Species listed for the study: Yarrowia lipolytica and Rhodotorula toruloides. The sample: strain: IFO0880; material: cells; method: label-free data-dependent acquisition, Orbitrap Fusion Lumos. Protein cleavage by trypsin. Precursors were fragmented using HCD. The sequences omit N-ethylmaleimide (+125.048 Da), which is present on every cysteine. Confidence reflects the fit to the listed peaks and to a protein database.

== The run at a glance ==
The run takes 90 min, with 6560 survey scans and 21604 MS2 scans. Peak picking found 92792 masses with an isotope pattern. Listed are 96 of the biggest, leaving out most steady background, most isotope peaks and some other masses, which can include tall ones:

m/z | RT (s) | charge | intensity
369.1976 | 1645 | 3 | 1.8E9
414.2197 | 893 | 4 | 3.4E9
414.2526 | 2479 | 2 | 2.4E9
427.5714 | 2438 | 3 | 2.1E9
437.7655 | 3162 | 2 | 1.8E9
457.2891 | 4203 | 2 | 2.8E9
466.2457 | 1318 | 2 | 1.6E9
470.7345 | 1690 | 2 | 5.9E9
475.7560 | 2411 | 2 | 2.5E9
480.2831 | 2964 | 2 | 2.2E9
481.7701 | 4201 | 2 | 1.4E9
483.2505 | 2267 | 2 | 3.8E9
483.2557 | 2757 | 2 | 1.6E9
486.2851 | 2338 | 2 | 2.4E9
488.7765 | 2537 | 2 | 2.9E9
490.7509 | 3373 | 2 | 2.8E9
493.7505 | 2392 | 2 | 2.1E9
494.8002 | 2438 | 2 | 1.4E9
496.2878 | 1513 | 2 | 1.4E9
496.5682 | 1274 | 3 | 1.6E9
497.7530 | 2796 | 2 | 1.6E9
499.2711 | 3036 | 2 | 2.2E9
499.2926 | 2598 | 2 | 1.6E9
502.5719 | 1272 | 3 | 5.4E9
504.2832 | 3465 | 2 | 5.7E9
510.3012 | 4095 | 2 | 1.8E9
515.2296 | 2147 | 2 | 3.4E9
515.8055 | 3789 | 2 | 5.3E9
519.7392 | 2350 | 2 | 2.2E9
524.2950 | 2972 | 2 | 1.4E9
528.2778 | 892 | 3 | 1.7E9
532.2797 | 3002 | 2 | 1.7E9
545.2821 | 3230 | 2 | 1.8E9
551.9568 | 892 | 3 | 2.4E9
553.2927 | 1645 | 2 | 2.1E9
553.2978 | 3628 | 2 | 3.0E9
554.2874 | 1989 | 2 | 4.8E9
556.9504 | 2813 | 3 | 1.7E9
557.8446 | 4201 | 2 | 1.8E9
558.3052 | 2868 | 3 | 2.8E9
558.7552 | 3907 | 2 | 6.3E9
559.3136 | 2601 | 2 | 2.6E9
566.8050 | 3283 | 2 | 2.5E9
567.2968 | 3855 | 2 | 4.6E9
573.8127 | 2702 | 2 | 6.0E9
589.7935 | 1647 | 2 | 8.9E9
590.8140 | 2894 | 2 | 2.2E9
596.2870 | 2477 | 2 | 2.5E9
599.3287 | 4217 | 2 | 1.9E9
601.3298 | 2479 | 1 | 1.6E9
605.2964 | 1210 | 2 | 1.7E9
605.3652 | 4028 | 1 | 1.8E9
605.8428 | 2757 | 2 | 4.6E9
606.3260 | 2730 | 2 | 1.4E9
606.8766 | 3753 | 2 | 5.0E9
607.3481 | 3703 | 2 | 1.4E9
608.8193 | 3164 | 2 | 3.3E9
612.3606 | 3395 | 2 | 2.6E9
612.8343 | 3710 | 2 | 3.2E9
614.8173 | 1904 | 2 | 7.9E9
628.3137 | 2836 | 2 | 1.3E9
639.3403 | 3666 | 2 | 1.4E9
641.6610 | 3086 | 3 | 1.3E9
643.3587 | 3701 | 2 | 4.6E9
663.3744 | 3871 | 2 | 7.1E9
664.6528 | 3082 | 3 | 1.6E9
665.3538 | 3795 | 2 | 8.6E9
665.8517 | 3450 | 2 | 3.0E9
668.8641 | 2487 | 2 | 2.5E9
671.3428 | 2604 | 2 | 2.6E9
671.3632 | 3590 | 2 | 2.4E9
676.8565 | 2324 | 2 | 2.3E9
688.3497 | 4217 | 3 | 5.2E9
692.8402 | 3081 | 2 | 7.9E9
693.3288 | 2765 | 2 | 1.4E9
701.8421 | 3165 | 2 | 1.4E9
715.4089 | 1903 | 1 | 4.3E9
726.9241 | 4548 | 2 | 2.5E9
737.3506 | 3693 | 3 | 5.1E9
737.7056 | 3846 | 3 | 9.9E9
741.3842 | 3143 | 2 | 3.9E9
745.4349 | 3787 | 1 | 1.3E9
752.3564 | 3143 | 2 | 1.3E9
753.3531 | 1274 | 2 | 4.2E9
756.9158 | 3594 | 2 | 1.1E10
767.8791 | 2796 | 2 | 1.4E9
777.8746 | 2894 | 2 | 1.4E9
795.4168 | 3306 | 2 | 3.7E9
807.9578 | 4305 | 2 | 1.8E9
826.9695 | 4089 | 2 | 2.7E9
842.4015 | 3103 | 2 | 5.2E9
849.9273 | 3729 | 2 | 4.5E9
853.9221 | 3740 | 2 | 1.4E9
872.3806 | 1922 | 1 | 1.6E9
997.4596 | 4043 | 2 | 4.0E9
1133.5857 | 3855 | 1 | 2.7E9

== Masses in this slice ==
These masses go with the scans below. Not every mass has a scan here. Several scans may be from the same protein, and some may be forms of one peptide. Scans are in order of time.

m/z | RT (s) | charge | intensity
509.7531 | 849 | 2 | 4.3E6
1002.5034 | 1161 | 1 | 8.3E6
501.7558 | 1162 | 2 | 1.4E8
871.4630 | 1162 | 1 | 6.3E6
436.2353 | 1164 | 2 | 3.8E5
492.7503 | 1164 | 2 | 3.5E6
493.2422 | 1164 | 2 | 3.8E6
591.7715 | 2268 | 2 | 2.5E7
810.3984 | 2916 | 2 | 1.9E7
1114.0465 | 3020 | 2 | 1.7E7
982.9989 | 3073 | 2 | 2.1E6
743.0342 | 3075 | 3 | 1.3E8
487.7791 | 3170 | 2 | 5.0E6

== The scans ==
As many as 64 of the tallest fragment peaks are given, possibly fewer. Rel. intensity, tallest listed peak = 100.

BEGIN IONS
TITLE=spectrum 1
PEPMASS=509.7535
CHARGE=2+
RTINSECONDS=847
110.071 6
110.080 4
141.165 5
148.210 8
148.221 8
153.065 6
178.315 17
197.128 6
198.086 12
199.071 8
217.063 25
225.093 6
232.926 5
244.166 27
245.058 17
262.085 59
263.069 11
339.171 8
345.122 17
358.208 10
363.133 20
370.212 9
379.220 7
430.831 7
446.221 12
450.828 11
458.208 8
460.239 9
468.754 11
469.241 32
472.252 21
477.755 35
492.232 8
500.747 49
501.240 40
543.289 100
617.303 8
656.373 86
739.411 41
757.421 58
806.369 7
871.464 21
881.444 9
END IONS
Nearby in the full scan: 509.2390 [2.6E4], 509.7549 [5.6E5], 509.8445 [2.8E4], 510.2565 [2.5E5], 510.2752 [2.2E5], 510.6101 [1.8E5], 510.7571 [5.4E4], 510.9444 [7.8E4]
Putative IDs: {"M[+15.9949]NTIANNPK": "99%"}
From: BY PROTMAP: gi|472587272|gb|EMS24771.1| translation initiation factor eIF-4F [Rhodosporidium toruloides NP11] gi|647401199|emb|CDR47281.1| RHTO0S14e01486g1_1 [Rhodosporidium toruloides] (FGENESH: predicted gene_2.561, A0A0K3CEB0)
Ions assigned: 198.086 = b(2)-CH4SO; 244.166 = y(2); 245.058 = b(2)-NH3; 262.085 = b(2); 345.122 = b(3)-H2O; 358.208 = y(3); 363.133 = b(3); 370.212 = y(7)-H2O 2+; 458.208 = b(4)-H2O; 472.252 = y(4); 477.755 = precursor-CH4SO 2+; 500.747 = precursor-H2O 2+; 501.240 = precursor-NH3 2+; 543.289 = y(5); 656.373 = y(6); 739.411 = y(7)-H2O; 757.421 = y(7); 871.464 = y(8)

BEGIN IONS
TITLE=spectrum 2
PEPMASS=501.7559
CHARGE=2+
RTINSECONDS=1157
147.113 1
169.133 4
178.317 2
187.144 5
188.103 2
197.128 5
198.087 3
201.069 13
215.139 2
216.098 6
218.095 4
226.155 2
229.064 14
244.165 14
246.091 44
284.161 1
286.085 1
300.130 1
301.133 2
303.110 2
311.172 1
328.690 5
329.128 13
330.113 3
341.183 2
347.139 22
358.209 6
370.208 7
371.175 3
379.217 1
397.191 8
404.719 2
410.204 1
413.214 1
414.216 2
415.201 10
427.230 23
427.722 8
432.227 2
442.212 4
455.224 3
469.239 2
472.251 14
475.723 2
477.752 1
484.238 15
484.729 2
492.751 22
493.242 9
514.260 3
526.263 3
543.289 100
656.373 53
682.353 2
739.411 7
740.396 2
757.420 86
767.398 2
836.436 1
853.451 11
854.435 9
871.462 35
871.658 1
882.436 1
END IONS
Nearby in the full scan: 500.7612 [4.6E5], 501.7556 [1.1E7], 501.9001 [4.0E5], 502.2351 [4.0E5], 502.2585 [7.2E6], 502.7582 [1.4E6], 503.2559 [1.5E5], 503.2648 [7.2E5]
Against scan 1, the neutral mass is about 16.00 Da lighter. Shared peaks include that scan's y(2), y(3), y(4), y(5), y(6), y(7) and y(8). Moved by the same mass: that scan's b(2) to 246.091, b(3) to 347.139.
Putative IDs: {"MNTIANNPK": "99%"}
From: BY PROTMAP: gi|472587272|gb|EMS24771.1| translation initiation factor eIF-4F [Rhodosporidium toruloides NP11] gi|647401199|emb|CDR47281.1| RHTO0S14e01486g1_1 [Rhodosporidium toruloides] (FGENESH: predicted gene_2.561, A0A0K3CEB0)
Ions assigned: 147.113 = y(1); 187.144 = internal-TI-CO; 188.103 = internal-NT-CO; 197.128 = internal-TI-H2O; 198.087 = internal-NT-H2O; 215.139 = internal-TI; 216.098 = internal-NT; 218.095 = a(2); 226.155 = y(2)-H2O; 229.064 = b(2)-NH3; 244.165 = y(2); 246.091 = b(2); 300.130 = internal-ANN; 328.690 = y(6) 2+; 329.128 = b(3)-H2O; 330.113 = b(3)-NH3; 341.183 = y(3)-NH3; 347.139 = b(3); 358.209 = y(3); 370.208 = y(7)-H2O 2+; 379.217 = y(7) 2+; 413.214 = internal-IANN; 427.230 = y(8)-H2O 2+; 427.722 = y(8)-NH3 2+; 442.212 = b(4)-H2O; 455.224 = y(4)-NH3; 472.251 = y(4); 492.751 = precursor-H2O 2+; 493.242 = precursor-NH3 2+; 526.263 = y(5)-NH3; 543.289 = y(5); 656.373 = y(6); 739.411 = y(7)-H2O; 740.396 = y(7)-NH3; 757.420 = y(7); 853.451 = y(8)-H2O; 854.435 = y(8)-NH3; 871.462 = y(8)

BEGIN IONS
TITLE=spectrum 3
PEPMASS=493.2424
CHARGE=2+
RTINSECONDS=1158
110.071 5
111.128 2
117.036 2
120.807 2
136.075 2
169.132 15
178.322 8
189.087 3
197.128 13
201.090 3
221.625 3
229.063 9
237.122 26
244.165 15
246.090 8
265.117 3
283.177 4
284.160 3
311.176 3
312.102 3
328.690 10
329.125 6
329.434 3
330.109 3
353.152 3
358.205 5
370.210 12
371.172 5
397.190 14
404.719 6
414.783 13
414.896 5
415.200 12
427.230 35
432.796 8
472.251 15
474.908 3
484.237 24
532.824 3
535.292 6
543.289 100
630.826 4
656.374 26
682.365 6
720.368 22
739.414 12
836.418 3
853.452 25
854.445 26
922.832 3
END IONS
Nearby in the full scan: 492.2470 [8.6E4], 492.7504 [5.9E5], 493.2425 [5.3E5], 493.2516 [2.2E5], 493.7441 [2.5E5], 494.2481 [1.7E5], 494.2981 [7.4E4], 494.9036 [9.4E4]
Relative to scan 2, this peptide measures about 17.03 Da lighter. Recurring here: scan 2's y(2), y(3), y(4), y(5), y(6) and y(6) 2+. Shifted by that mass: scan 2's b(2) to 229.063, b(3) to 330.109, y(8) to 854.445.
Putative IDs: {"MN[-17.0265]TIANNPK": "70%"}
From: BY PROTMAP: gi|472587272|gb|EMS24771.1| translation initiation factor eIF-4F [Rhodosporidium toruloides NP11] gi|647401199|emb|CDR47281.1| RHTO0S14e01486g1_1 [Rhodosporidium toruloides] (FGENESH: predicted gene_2.561, A0A0K3CEB0), if the peptide is right
Ions assigned: 229.063 = b(2); 244.165 = y(2); 312.102 = b(3)-H2O; 328.690 = y(6) 2+; 330.109 = b(3); 358.205 = y(3); 370.210 = y(7)-H2O 2+; 472.251 = y(4); 484.237 = precursor-H2O 2+; 543.289 = y(5); 656.374 = y(6); 739.414 = y(7)-H2O; 836.418 = y(8)-H2O; 854.445 = y(8)

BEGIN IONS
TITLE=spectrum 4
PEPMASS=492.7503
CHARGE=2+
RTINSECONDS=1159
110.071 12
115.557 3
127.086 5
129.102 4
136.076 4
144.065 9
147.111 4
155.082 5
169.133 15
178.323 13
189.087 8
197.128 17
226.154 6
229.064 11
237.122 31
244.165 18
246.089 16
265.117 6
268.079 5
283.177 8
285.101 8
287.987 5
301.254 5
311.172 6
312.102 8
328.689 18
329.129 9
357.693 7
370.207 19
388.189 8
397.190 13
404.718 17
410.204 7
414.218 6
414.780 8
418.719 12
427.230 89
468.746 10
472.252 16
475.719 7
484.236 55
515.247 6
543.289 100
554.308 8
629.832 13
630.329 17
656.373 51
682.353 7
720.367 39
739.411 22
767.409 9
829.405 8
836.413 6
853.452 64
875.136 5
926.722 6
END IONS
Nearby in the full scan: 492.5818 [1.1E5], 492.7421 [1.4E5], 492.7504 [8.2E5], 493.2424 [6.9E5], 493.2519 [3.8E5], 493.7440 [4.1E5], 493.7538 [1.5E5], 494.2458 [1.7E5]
Relative to scan 2, this peptide measures about 18.01 Da lighter. Shared peaks include that scan's b(2), y(1), y(2), y(4), y(5), y(6) and y(6) 2+. Moved by the same mass, divided by the ion's charge: that scan's b(3) to 329.129, y(7) to 739.411, y(7) 2+ to 370.207, y(8) to 853.452.
Putative IDs: {"MNT[-18.0106]IANNPK": "90%"}
From: BY PROTMAP: gi|472587272|gb|EMS24771.1| translation initiation factor eIF-4F [Rhodosporidium toruloides NP11] gi|647401199|emb|CDR47281.1| RHTO0S14e01486g1_1 [Rhodosporidium toruloides] (FGENESH: predicted gene_2.561, A0A0K3CEB0)
Ions assigned: 129.102 = y(1)-H2O; 147.111 = y(1); 169.133 = internal-T[-18.0106]I-CO; 197.128 = internal-T[-18.0106]I; 226.154 = y(2)-H2O; 229.064 = b(2)-NH3; 244.165 = y(2); 246.089 = b(2); 311.172 = internal-NT[-18.0106]I; 312.102 = b(3)-NH3; 328.689 = y(6) 2+; 329.129 = b(3); 370.207 = y(7) 2+; 418.719 = y(8)-NH3 2+; 427.230 = y(8) 2+; 472.252 = y(4); 484.236 = precursor-NH3 2+; 543.289 = y(5); 656.373 = y(6); 739.411 = y(7); 853.452 = y(8)

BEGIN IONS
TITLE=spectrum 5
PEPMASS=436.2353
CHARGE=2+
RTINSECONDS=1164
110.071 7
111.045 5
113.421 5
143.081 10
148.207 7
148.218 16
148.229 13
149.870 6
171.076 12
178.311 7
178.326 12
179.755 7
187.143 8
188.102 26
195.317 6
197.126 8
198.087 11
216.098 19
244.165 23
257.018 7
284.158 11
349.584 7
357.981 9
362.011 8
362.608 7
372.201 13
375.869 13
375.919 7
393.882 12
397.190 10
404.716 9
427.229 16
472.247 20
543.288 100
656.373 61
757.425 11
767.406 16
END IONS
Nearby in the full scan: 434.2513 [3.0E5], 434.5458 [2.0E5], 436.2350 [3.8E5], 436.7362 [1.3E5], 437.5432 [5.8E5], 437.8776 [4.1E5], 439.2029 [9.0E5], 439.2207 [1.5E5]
Relative to scan 2, this peptide measures about 131.04 Da lighter. The two peak together, so the shorter may have broken off the longer in the ion source. Shared peaks include that scan's y(2), y(4), y(5), y(6) and y(7). Moved by the same mass: scan 2's b(3) to 216.098 (b(2) here).
Putative IDs: {"NTIANNPK": "99%"}
From: BY PROTMAP: gi|472587272|gb|EMS24771.1| translation initiation factor eIF-4F [Rhodosporidium toruloides NP11] gi|647401199|emb|CDR47281.1| RHTO0S14e01486g1_1 [Rhodosporidium toruloides] (FGENESH: predicted gene_2.561, A0A0K3CEB0)
Ions assigned: 188.102 = a(2); 198.087 = b(2)-H2O; 216.098 = b(2); 244.165 = y(2); 427.229 = precursor-H2O 2+; 472.247 = y(4); 543.288 = y(5); 656.373 = y(6); 757.425 = y(7)

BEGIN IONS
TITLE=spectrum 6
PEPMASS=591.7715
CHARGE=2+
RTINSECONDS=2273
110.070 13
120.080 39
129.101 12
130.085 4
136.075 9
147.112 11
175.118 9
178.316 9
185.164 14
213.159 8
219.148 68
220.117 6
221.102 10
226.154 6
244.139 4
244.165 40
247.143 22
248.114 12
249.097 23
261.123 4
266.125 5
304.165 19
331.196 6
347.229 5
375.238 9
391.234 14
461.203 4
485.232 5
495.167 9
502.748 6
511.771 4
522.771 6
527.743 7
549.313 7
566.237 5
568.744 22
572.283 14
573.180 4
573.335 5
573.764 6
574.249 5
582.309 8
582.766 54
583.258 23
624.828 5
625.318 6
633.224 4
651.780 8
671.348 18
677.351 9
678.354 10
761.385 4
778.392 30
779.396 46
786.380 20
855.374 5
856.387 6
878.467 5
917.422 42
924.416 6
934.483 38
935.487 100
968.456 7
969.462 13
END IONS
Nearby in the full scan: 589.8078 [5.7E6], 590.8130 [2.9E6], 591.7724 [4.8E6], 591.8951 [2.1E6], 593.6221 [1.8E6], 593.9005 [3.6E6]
Putative IDs: {"QHMDVYFSR": "99%"}
From: BY PROTMAP: gi|472587272|gb|EMS24771.1| translation initiation factor eIF-4F [Rhodosporidium toruloides NP11] gi|647401199|emb|CDR47281.1| RHTO0S14e01486g1_1 [Rhodosporidium toruloides] (FGENESH: predicted gene_2.561, A0A0K3CEB0)
Ions assigned: 110.070 = immonium H; 120.080 = immonium F; 136.075 = immonium Y; 175.118 = y(1); 244.139 = y(2)-H2O; 248.114 = b(2)-H2O; 249.097 = b(2)-NH3; 266.125 = b(2); 461.203 = b(7) 2+; 495.167 = b(4)-NH3; 527.743 = y(8) 2+; 572.283 = y(4); 582.766 = precursor-H2O 2+; 583.258 = precursor-NH3 2+; 671.348 = y(5); 786.380 = y(6); 917.422 = y(7)
Probable second peptide in the scan: FVGVTSGGETVK (2+, m/z 590.81): 147.112 = y(1); 247.143 = b(2); 304.165 = b(3); 347.229 = y(3); 677.351 = y(7); 778.392 = y(8); 934.483 = y(10)

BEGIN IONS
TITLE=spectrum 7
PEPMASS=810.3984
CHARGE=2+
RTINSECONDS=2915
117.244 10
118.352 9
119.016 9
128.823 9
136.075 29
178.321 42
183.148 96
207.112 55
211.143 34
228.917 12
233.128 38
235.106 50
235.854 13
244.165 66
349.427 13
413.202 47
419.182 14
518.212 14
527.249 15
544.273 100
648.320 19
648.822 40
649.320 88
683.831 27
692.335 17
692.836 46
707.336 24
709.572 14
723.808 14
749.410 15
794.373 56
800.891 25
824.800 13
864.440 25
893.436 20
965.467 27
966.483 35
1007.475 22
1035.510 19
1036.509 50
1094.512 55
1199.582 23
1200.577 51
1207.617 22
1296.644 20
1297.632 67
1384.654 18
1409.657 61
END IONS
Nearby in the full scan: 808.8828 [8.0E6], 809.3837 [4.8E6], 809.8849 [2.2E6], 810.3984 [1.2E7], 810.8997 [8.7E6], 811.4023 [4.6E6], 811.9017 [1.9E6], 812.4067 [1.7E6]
Putative IDs: {"PISDLSNVSYPDNAK": "99%"}
From: BY PROTMAP: gi|472587272|gb|EMS24771.1| translation initiation factor eIF-4F [Rhodosporidium toruloides NP11] gi|647401199|emb|CDR47281.1| RHTO0S14e01486g1_1 [Rhodosporidium toruloides] (FGENESH: predicted gene_2.561, A0A0K3CEB0)
Ions assigned: 136.075 = immonium Y; 183.148 = a(2); 211.143 = b(2); 413.202 = b(4); 527.249 = y(5)-NH3; 544.273 = y(5); 707.336 = y(6); 794.373 = y(7); 893.436 = y(8); 1007.475 = y(9); 1094.512 = y(10); 1384.654 = b(13)-H2O; 1409.657 = y(13)

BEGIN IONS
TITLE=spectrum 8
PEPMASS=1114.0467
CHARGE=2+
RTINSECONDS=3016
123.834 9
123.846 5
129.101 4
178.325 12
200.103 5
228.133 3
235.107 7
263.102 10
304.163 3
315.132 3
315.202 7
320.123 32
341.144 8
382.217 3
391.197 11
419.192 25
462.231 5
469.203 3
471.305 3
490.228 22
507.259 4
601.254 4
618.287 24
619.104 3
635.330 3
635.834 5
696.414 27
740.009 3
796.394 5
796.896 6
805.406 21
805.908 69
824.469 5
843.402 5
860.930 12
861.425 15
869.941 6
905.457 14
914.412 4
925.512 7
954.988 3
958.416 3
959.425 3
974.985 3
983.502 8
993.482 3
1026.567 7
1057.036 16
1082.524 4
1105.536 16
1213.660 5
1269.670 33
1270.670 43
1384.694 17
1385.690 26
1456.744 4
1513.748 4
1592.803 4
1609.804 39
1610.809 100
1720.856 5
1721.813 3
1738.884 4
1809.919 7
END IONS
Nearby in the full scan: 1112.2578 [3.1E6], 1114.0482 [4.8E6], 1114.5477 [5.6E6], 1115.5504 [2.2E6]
Putative IDs: {"DFGVAQPGADGWTTQPQRPAK": "99%"}
From: BY PROTMAP: gi|472587272|gb|EMS24771.1| translation initiation factor eIF-4F [Rhodosporidium toruloides NP11] gi|647401199|emb|CDR47281.1| RHTO0S14e01486g1_1 [Rhodosporidium toruloides] (FGENESH: predicted gene_2.561, A0A0K3CEB0)
Ions assigned: 129.101 = y(1)-H2O; 200.103 = internal-AQ; 228.133 = internal-GVA; 235.107 = a(2); 263.102 = b(2); 304.163 = internal-FGV; 315.202 = y(3); 320.123 = b(3); 341.144 = internal-PGAD; 382.217 = internal-PQR; 391.197 = a(4); 419.192 = b(4); 462.231 = a(5); 471.305 = y(4); 490.228 = b(5); 601.254 = b(6)-NH3; 618.287 = b(6); 696.414 = y(6); 796.394 = y(15)-H2O 2+; 796.896 = y(15)-NH3 2+; 805.406 = y(15) 2+; 824.469 = y(7); 843.402 = b(9); 860.930 = y(16)-NH3 2+; 861.425 = y(16)-NH3 2+ M+1; 925.512 = y(8); 958.416 = b(10); 959.425 = b(10) M+1; 1026.567 = y(9); 1105.536 = precursor-NH3 2+; 1269.670 = y(11); 1270.670 = y(11) M+1; 1384.694 = y(12); 1385.690 = y(12) M+1; 1609.804 = y(15)

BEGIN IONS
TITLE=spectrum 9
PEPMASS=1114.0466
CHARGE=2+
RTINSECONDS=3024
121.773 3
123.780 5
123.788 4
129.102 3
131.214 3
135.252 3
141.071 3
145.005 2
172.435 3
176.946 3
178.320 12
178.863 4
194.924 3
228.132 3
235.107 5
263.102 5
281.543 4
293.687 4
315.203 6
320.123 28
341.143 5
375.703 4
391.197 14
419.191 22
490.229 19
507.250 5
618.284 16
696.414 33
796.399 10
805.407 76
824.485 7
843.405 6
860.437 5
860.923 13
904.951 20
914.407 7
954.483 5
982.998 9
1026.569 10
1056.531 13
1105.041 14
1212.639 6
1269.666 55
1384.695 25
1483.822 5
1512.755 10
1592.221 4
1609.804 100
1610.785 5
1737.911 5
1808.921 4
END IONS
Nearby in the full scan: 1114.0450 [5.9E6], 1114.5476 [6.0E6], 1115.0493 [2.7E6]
The same precursor as scan 8 and at about the same time. The peaks in common include scan 8's b(9), y(3), y(6), y(9), y(11), y(12), y(15) and y(15) 2+.
Putative IDs: {"DFGVAQPGADGWTTQPQRPAK": "99%"}
From: BY PROTMAP: gi|472587272|gb|EMS24771.1| translation initiation factor eIF-4F [Rhodosporidium toruloides NP11] gi|647401199|emb|CDR47281.1| RHTO0S14e01486g1_1 [Rhodosporidium toruloides] (FGENESH: predicted gene_2.561, A0A0K3CEB0)
Ions assigned: 129.102 = y(1)-H2O; 228.132 = internal-GVA; 235.107 = a(2); 263.102 = b(2); 315.203 = y(3); 320.123 = b(3); 341.143 = internal-PGAD; 391.197 = a(4); 419.191 = b(4); 490.229 = b(5); 618.284 = b(6); 696.414 = y(6); 796.399 = y(15)-H2O 2+; 805.407 = y(15) 2+; 843.405 = b(9); 860.437 = y(16)-H2O 2+; 860.923 = y(16)-NH3 2+; 904.951 = y(17) 2+; 954.483 = y(18) 2+; 982.998 = y(19) 2+; 1026.569 = y(9); 1056.531 = y(20) 2+; 1105.041 = precursor-H2O 2+; 1212.639 = y(10); 1269.666 = y(11); 1384.695 = y(12); 1512.755 = y(14); 1609.804 = y(15)

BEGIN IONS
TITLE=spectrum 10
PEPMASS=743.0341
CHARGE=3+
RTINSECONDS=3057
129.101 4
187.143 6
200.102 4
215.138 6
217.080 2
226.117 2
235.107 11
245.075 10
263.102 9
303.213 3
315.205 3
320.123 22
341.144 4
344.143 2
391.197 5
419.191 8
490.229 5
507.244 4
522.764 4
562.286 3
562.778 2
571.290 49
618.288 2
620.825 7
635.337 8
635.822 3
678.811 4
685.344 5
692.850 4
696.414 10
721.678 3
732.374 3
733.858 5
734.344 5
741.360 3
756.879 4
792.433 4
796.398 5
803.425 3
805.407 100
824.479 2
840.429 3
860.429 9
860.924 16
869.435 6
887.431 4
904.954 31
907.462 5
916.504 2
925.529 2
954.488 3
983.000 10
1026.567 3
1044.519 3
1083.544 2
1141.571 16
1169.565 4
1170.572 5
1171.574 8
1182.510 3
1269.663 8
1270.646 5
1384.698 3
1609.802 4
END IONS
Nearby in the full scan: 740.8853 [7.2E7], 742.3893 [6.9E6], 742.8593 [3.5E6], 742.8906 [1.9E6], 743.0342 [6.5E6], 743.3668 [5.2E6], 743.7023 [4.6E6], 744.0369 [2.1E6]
Same neutral mass as scan 8, at another charge. Shared peaks include that scan's y(6), y(7), y(8), y(9), y(11), y(12), y(15) and y(15) 2+.
Putative IDs: {"DFGVAQPGADGWTTQPQRPAK": "99%"}
From: BY PROTMAP: gi|472587272|gb|EMS24771.1| translation initiation factor eIF-4F [Rhodosporidium toruloides NP11] gi|647401199|emb|CDR47281.1| RHTO0S14e01486g1_1 [Rhodosporidium toruloides] (FGENESH: predicted gene_2.561, A0A0K3CEB0)
Ions assigned: 129.101 = y(1)-H2O; 200.102 = internal-AQ; 226.117 = internal-QP; 235.107 = a(2); 263.102 = b(2); 315.205 = y(3); 320.123 = b(3); 341.144 = internal-PGAD; 391.197 = a(4); 419.191 = b(4); 490.229 = b(5); 618.288 = b(6); 635.337 = y(11) 2+; 692.850 = y(12) 2+; 696.414 = y(6); 756.879 = y(14) 2+; 796.398 = y(15)-H2O 2+; 805.407 = y(15) 2+; 824.479 = y(7); 860.429 = y(16)-H2O 2+; 860.924 = y(16)-NH3 2+; 869.435 = y(16) 2+; 904.954 = y(17) 2+; 925.529 = y(8); 954.488 = y(18) 2+; 983.000 = y(19) 2+; 1026.567 = y(9); 1269.663 = y(11); 1384.698 = y(12); 1609.802 = y(15)

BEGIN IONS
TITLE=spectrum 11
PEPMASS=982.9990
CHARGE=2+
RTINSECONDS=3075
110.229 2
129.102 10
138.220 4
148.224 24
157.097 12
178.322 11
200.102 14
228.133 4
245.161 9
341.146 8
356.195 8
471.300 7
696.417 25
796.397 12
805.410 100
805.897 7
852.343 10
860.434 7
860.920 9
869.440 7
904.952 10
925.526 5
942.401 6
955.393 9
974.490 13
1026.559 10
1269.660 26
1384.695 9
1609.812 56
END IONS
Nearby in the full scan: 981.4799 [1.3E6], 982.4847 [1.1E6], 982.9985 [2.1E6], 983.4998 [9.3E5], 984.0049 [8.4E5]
Compared with scan 9, the neutral mass is about 262.10 Da lighter. Recurring here: that scan's y(6), y(9), y(11), y(12), y(15), y(15) 2+ and y(17) 2+. Moved by the same mass: scan 9's b(4) to 157.097 (b(2) here), b(5) to 228.133 (b(3) here), b(6) to 356.195 (b(4) here).
Putative IDs: {"GVAQPGADGWTTQPQRPAK": "99%"}
From: BY PROTMAP: gi|472587272|gb|EMS24771.1| translation initiation factor eIF-4F [Rhodosporidium toruloides NP11] gi|647401199|emb|CDR47281.1| RHTO0S14e01486g1_1 [Rhodosporidium toruloides] (FGENESH: predicted gene_2.561, A0A0K3CEB0)
Ions assigned: 129.102 = a(2); 157.097 = b(2); 200.102 = internal-AQ; 228.133 = b(3); 341.146 = internal-PGAD; 356.195 = b(4); 471.300 = y(4); 696.417 = y(6); 796.397 = y(15)-H2O 2+; 805.410 = y(15) 2+; 860.434 = y(16)-H2O 2+; 860.920 = y(16)-NH3 2+; 869.440 = y(16) 2+; 904.952 = y(17) 2+; 925.526 = y(8); 974.490 = precursor-NH3 2+; 1026.559 = y(9); 1269.660 = y(11); 1384.695 = y(12); 1609.812 = y(15)

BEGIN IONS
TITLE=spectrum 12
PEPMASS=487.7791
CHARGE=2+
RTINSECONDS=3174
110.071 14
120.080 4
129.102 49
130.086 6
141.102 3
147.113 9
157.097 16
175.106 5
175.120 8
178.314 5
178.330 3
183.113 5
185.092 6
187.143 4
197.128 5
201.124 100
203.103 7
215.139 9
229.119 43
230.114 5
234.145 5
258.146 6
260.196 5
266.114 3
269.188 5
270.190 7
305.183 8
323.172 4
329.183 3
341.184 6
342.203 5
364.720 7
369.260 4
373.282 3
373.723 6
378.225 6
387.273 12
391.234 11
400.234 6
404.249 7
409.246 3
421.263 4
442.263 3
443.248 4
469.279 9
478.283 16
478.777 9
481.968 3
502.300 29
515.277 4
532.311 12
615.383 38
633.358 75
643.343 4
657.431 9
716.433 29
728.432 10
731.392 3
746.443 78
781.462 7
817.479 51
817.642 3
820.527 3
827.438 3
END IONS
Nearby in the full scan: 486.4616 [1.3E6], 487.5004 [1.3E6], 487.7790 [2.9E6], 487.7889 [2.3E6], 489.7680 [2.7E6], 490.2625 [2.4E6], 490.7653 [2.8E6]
Putative IDs: {"DLLTQVASK": "99%"}
From: BY PROTMAP: gi|472587272|gb|EMS24771.1| translation initiation factor eIF-4F [Rhodosporidium toruloides NP11] gi|647401199|emb|CDR47281.1| RHTO0S14e01486g1_1 [Rhodosporidium toruloides] (FGENESH: predicted gene_2.561, A0A0K3CEB0)
Ions assigned: 129.102 = y(1)-H2O; 130.086 = y(1)-NH3; 147.113 = y(1); 187.143 = internal-LT-CO; 197.128 = internal-LT-H2O; 201.124 = a(2); 215.139 = internal-LT; 229.119 = b(2); 230.114 = internal-TQ; 234.145 = y(2); 258.146 = y(5)-NH3 2+; 305.183 = y(3); 329.183 = internal-TQV; 342.203 = b(3); 364.720 = y(7)-H2O 2+; 373.723 = y(7) 2+; 404.249 = y(4); 421.263 = y(8)-H2O 2+; 442.263 = internal-LTQV; 443.248 = b(4); 478.777 = precursor-H2O 2+; 515.277 = y(5)-NH3; 532.311 = y(5); 633.358 = y(6); 728.432 = y(7)-H2O; 746.443 = y(7)

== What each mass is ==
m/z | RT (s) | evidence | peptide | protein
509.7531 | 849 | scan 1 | M[+15.9949]NTIANNPK | BY PROTMAP: gi|472587272|gb|EMS24771.1| translation initiation factor eIF-4F [Rhodosporidium toruloides NP11] gi|647401199|emb|CDR47281.1| RHTO0S14e01486g1_1 [Rhodosporidium toruloides] (A0A0K3CEB0)
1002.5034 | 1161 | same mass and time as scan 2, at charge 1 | MNTIANNPK | BY PROTMAP: gi|472587272|gb|EMS24771.1| translation initiation factor eIF-4F [Rhodosporidium toruloides NP11] gi|647401199|emb|CDR47281.1| RHTO0S14e01486g1_1 [Rhodosporidium toruloides] (A0A0K3CEB0)
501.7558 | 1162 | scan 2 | MNTIANNPK | BY PROTMAP: gi|472587272|gb|EMS24771.1| translation initiation factor eIF-4F [Rhodosporidium toruloides NP11] gi|647401199|emb|CDR47281.1| RHTO0S14e01486g1_1 [Rhodosporidium toruloides] (A0A0K3CEB0)
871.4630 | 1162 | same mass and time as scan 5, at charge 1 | NTIANNPK | BY PROTMAP: gi|472587272|gb|EMS24771.1| translation initiation factor eIF-4F [Rhodosporidium toruloides NP11] gi|647401199|emb|CDR47281.1| RHTO0S14e01486g1_1 [Rhodosporidium toruloides] (A0A0K3CEB0)
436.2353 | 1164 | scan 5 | NTIANNPK | BY PROTMAP: gi|472587272|gb|EMS24771.1| translation initiation factor eIF-4F [Rhodosporidium toruloides NP11] gi|647401199|emb|CDR47281.1| RHTO0S14e01486g1_1 [Rhodosporidium toruloides] (A0A0K3CEB0)
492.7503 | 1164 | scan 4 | MNT[-18.0106]IANNPK | BY PROTMAP: gi|472587272|gb|EMS24771.1| translation initiation factor eIF-4F [Rhodosporidium toruloides NP11] gi|647401199|emb|CDR47281.1| RHTO0S14e01486g1_1 [Rhodosporidium toruloides] (A0A0K3CEB0)
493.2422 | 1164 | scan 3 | MN[-17.0265]TIANNPK (uncertain) | BY PROTMAP: gi|472587272|gb|EMS24771.1| translation initiation factor eIF-4F [Rhodosporidium toruloides NP11] gi|647401199|emb|CDR47281.1| RHTO0S14e01486g1_1 [Rhodosporidium toruloides] (A0A0K3CEB0), if the peptide is right
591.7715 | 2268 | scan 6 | QHMDVYFSR | BY PROTMAP: gi|472587272|gb|EMS24771.1| translation initiation factor eIF-4F [Rhodosporidium toruloides NP11] gi|647401199|emb|CDR47281.1| RHTO0S14e01486g1_1 [Rhodosporidium toruloides] (A0A0K3CEB0)
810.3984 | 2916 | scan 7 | PISDLSNVSYPDNAK | BY PROTMAP: gi|472587272|gb|EMS24771.1| translation initiation factor eIF-4F [Rhodosporidium toruloides NP11] gi|647401199|emb|CDR47281.1| RHTO0S14e01486g1_1 [Rhodosporidium toruloides] (A0A0K3CEB0)
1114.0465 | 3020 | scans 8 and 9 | DFGVAQPGADGWTTQPQRPAK | BY PROTMAP: gi|472587272|gb|EMS24771.1| translation initiation factor eIF-4F [Rhodosporidium toruloides NP11] gi|647401199|emb|CDR47281.1| RHTO0S14e01486g1_1 [Rhodosporidium toruloides] (A0A0K3CEB0)
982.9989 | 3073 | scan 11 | GVAQPGADGWTTQPQRPAK | BY PROTMAP: gi|472587272|gb|EMS24771.1| translation initiation factor eIF-4F [Rhodosporidium toruloides NP11] gi|647401199|emb|CDR47281.1| RHTO0S14e01486g1_1 [Rhodosporidium toruloides] (A0A0K3CEB0)
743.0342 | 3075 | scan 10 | DFGVAQPGADGWTTQPQRPAK | BY PROTMAP: gi|472587272|gb|EMS24771.1| translation initiation factor eIF-4F [Rhodosporidium toruloides NP11] gi|647401199|emb|CDR47281.1| RHTO0S14e01486g1_1 [Rhodosporidium toruloides] (A0A0K3CEB0)
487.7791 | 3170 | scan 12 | DLLTQVASK | BY PROTMAP: gi|472587272|gb|EMS24771.1| translation initiation factor eIF-4F [Rhodosporidium toruloides NP11] gi|647401199|emb|CDR47281.1| RHTO0S14e01486g1_1 [Rhodosporidium toruloides] (A0A0K3CEB0)

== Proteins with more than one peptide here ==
- Scans 1, 2, 4, 5, 6, 7, 8, 9, 10, 11 and 12: 7 peptides of BY PROTMAP: gi|472587272|gb|EMS24771.1| translation initiation factor eIF-4F [Rhodosporidium toruloides NP11] gi|647401199|emb|CDR47281.1| RHTO0S14e01486g1_1 [Rhodosporidium toruloides] (FGENESH: predicted gene_2.561, A0A0K3CEB0). These scans cover residues 914-928, 1374-1391, 1467-1487 and 1655-1663 of its 1744 residues. Scan 3 may belong here too.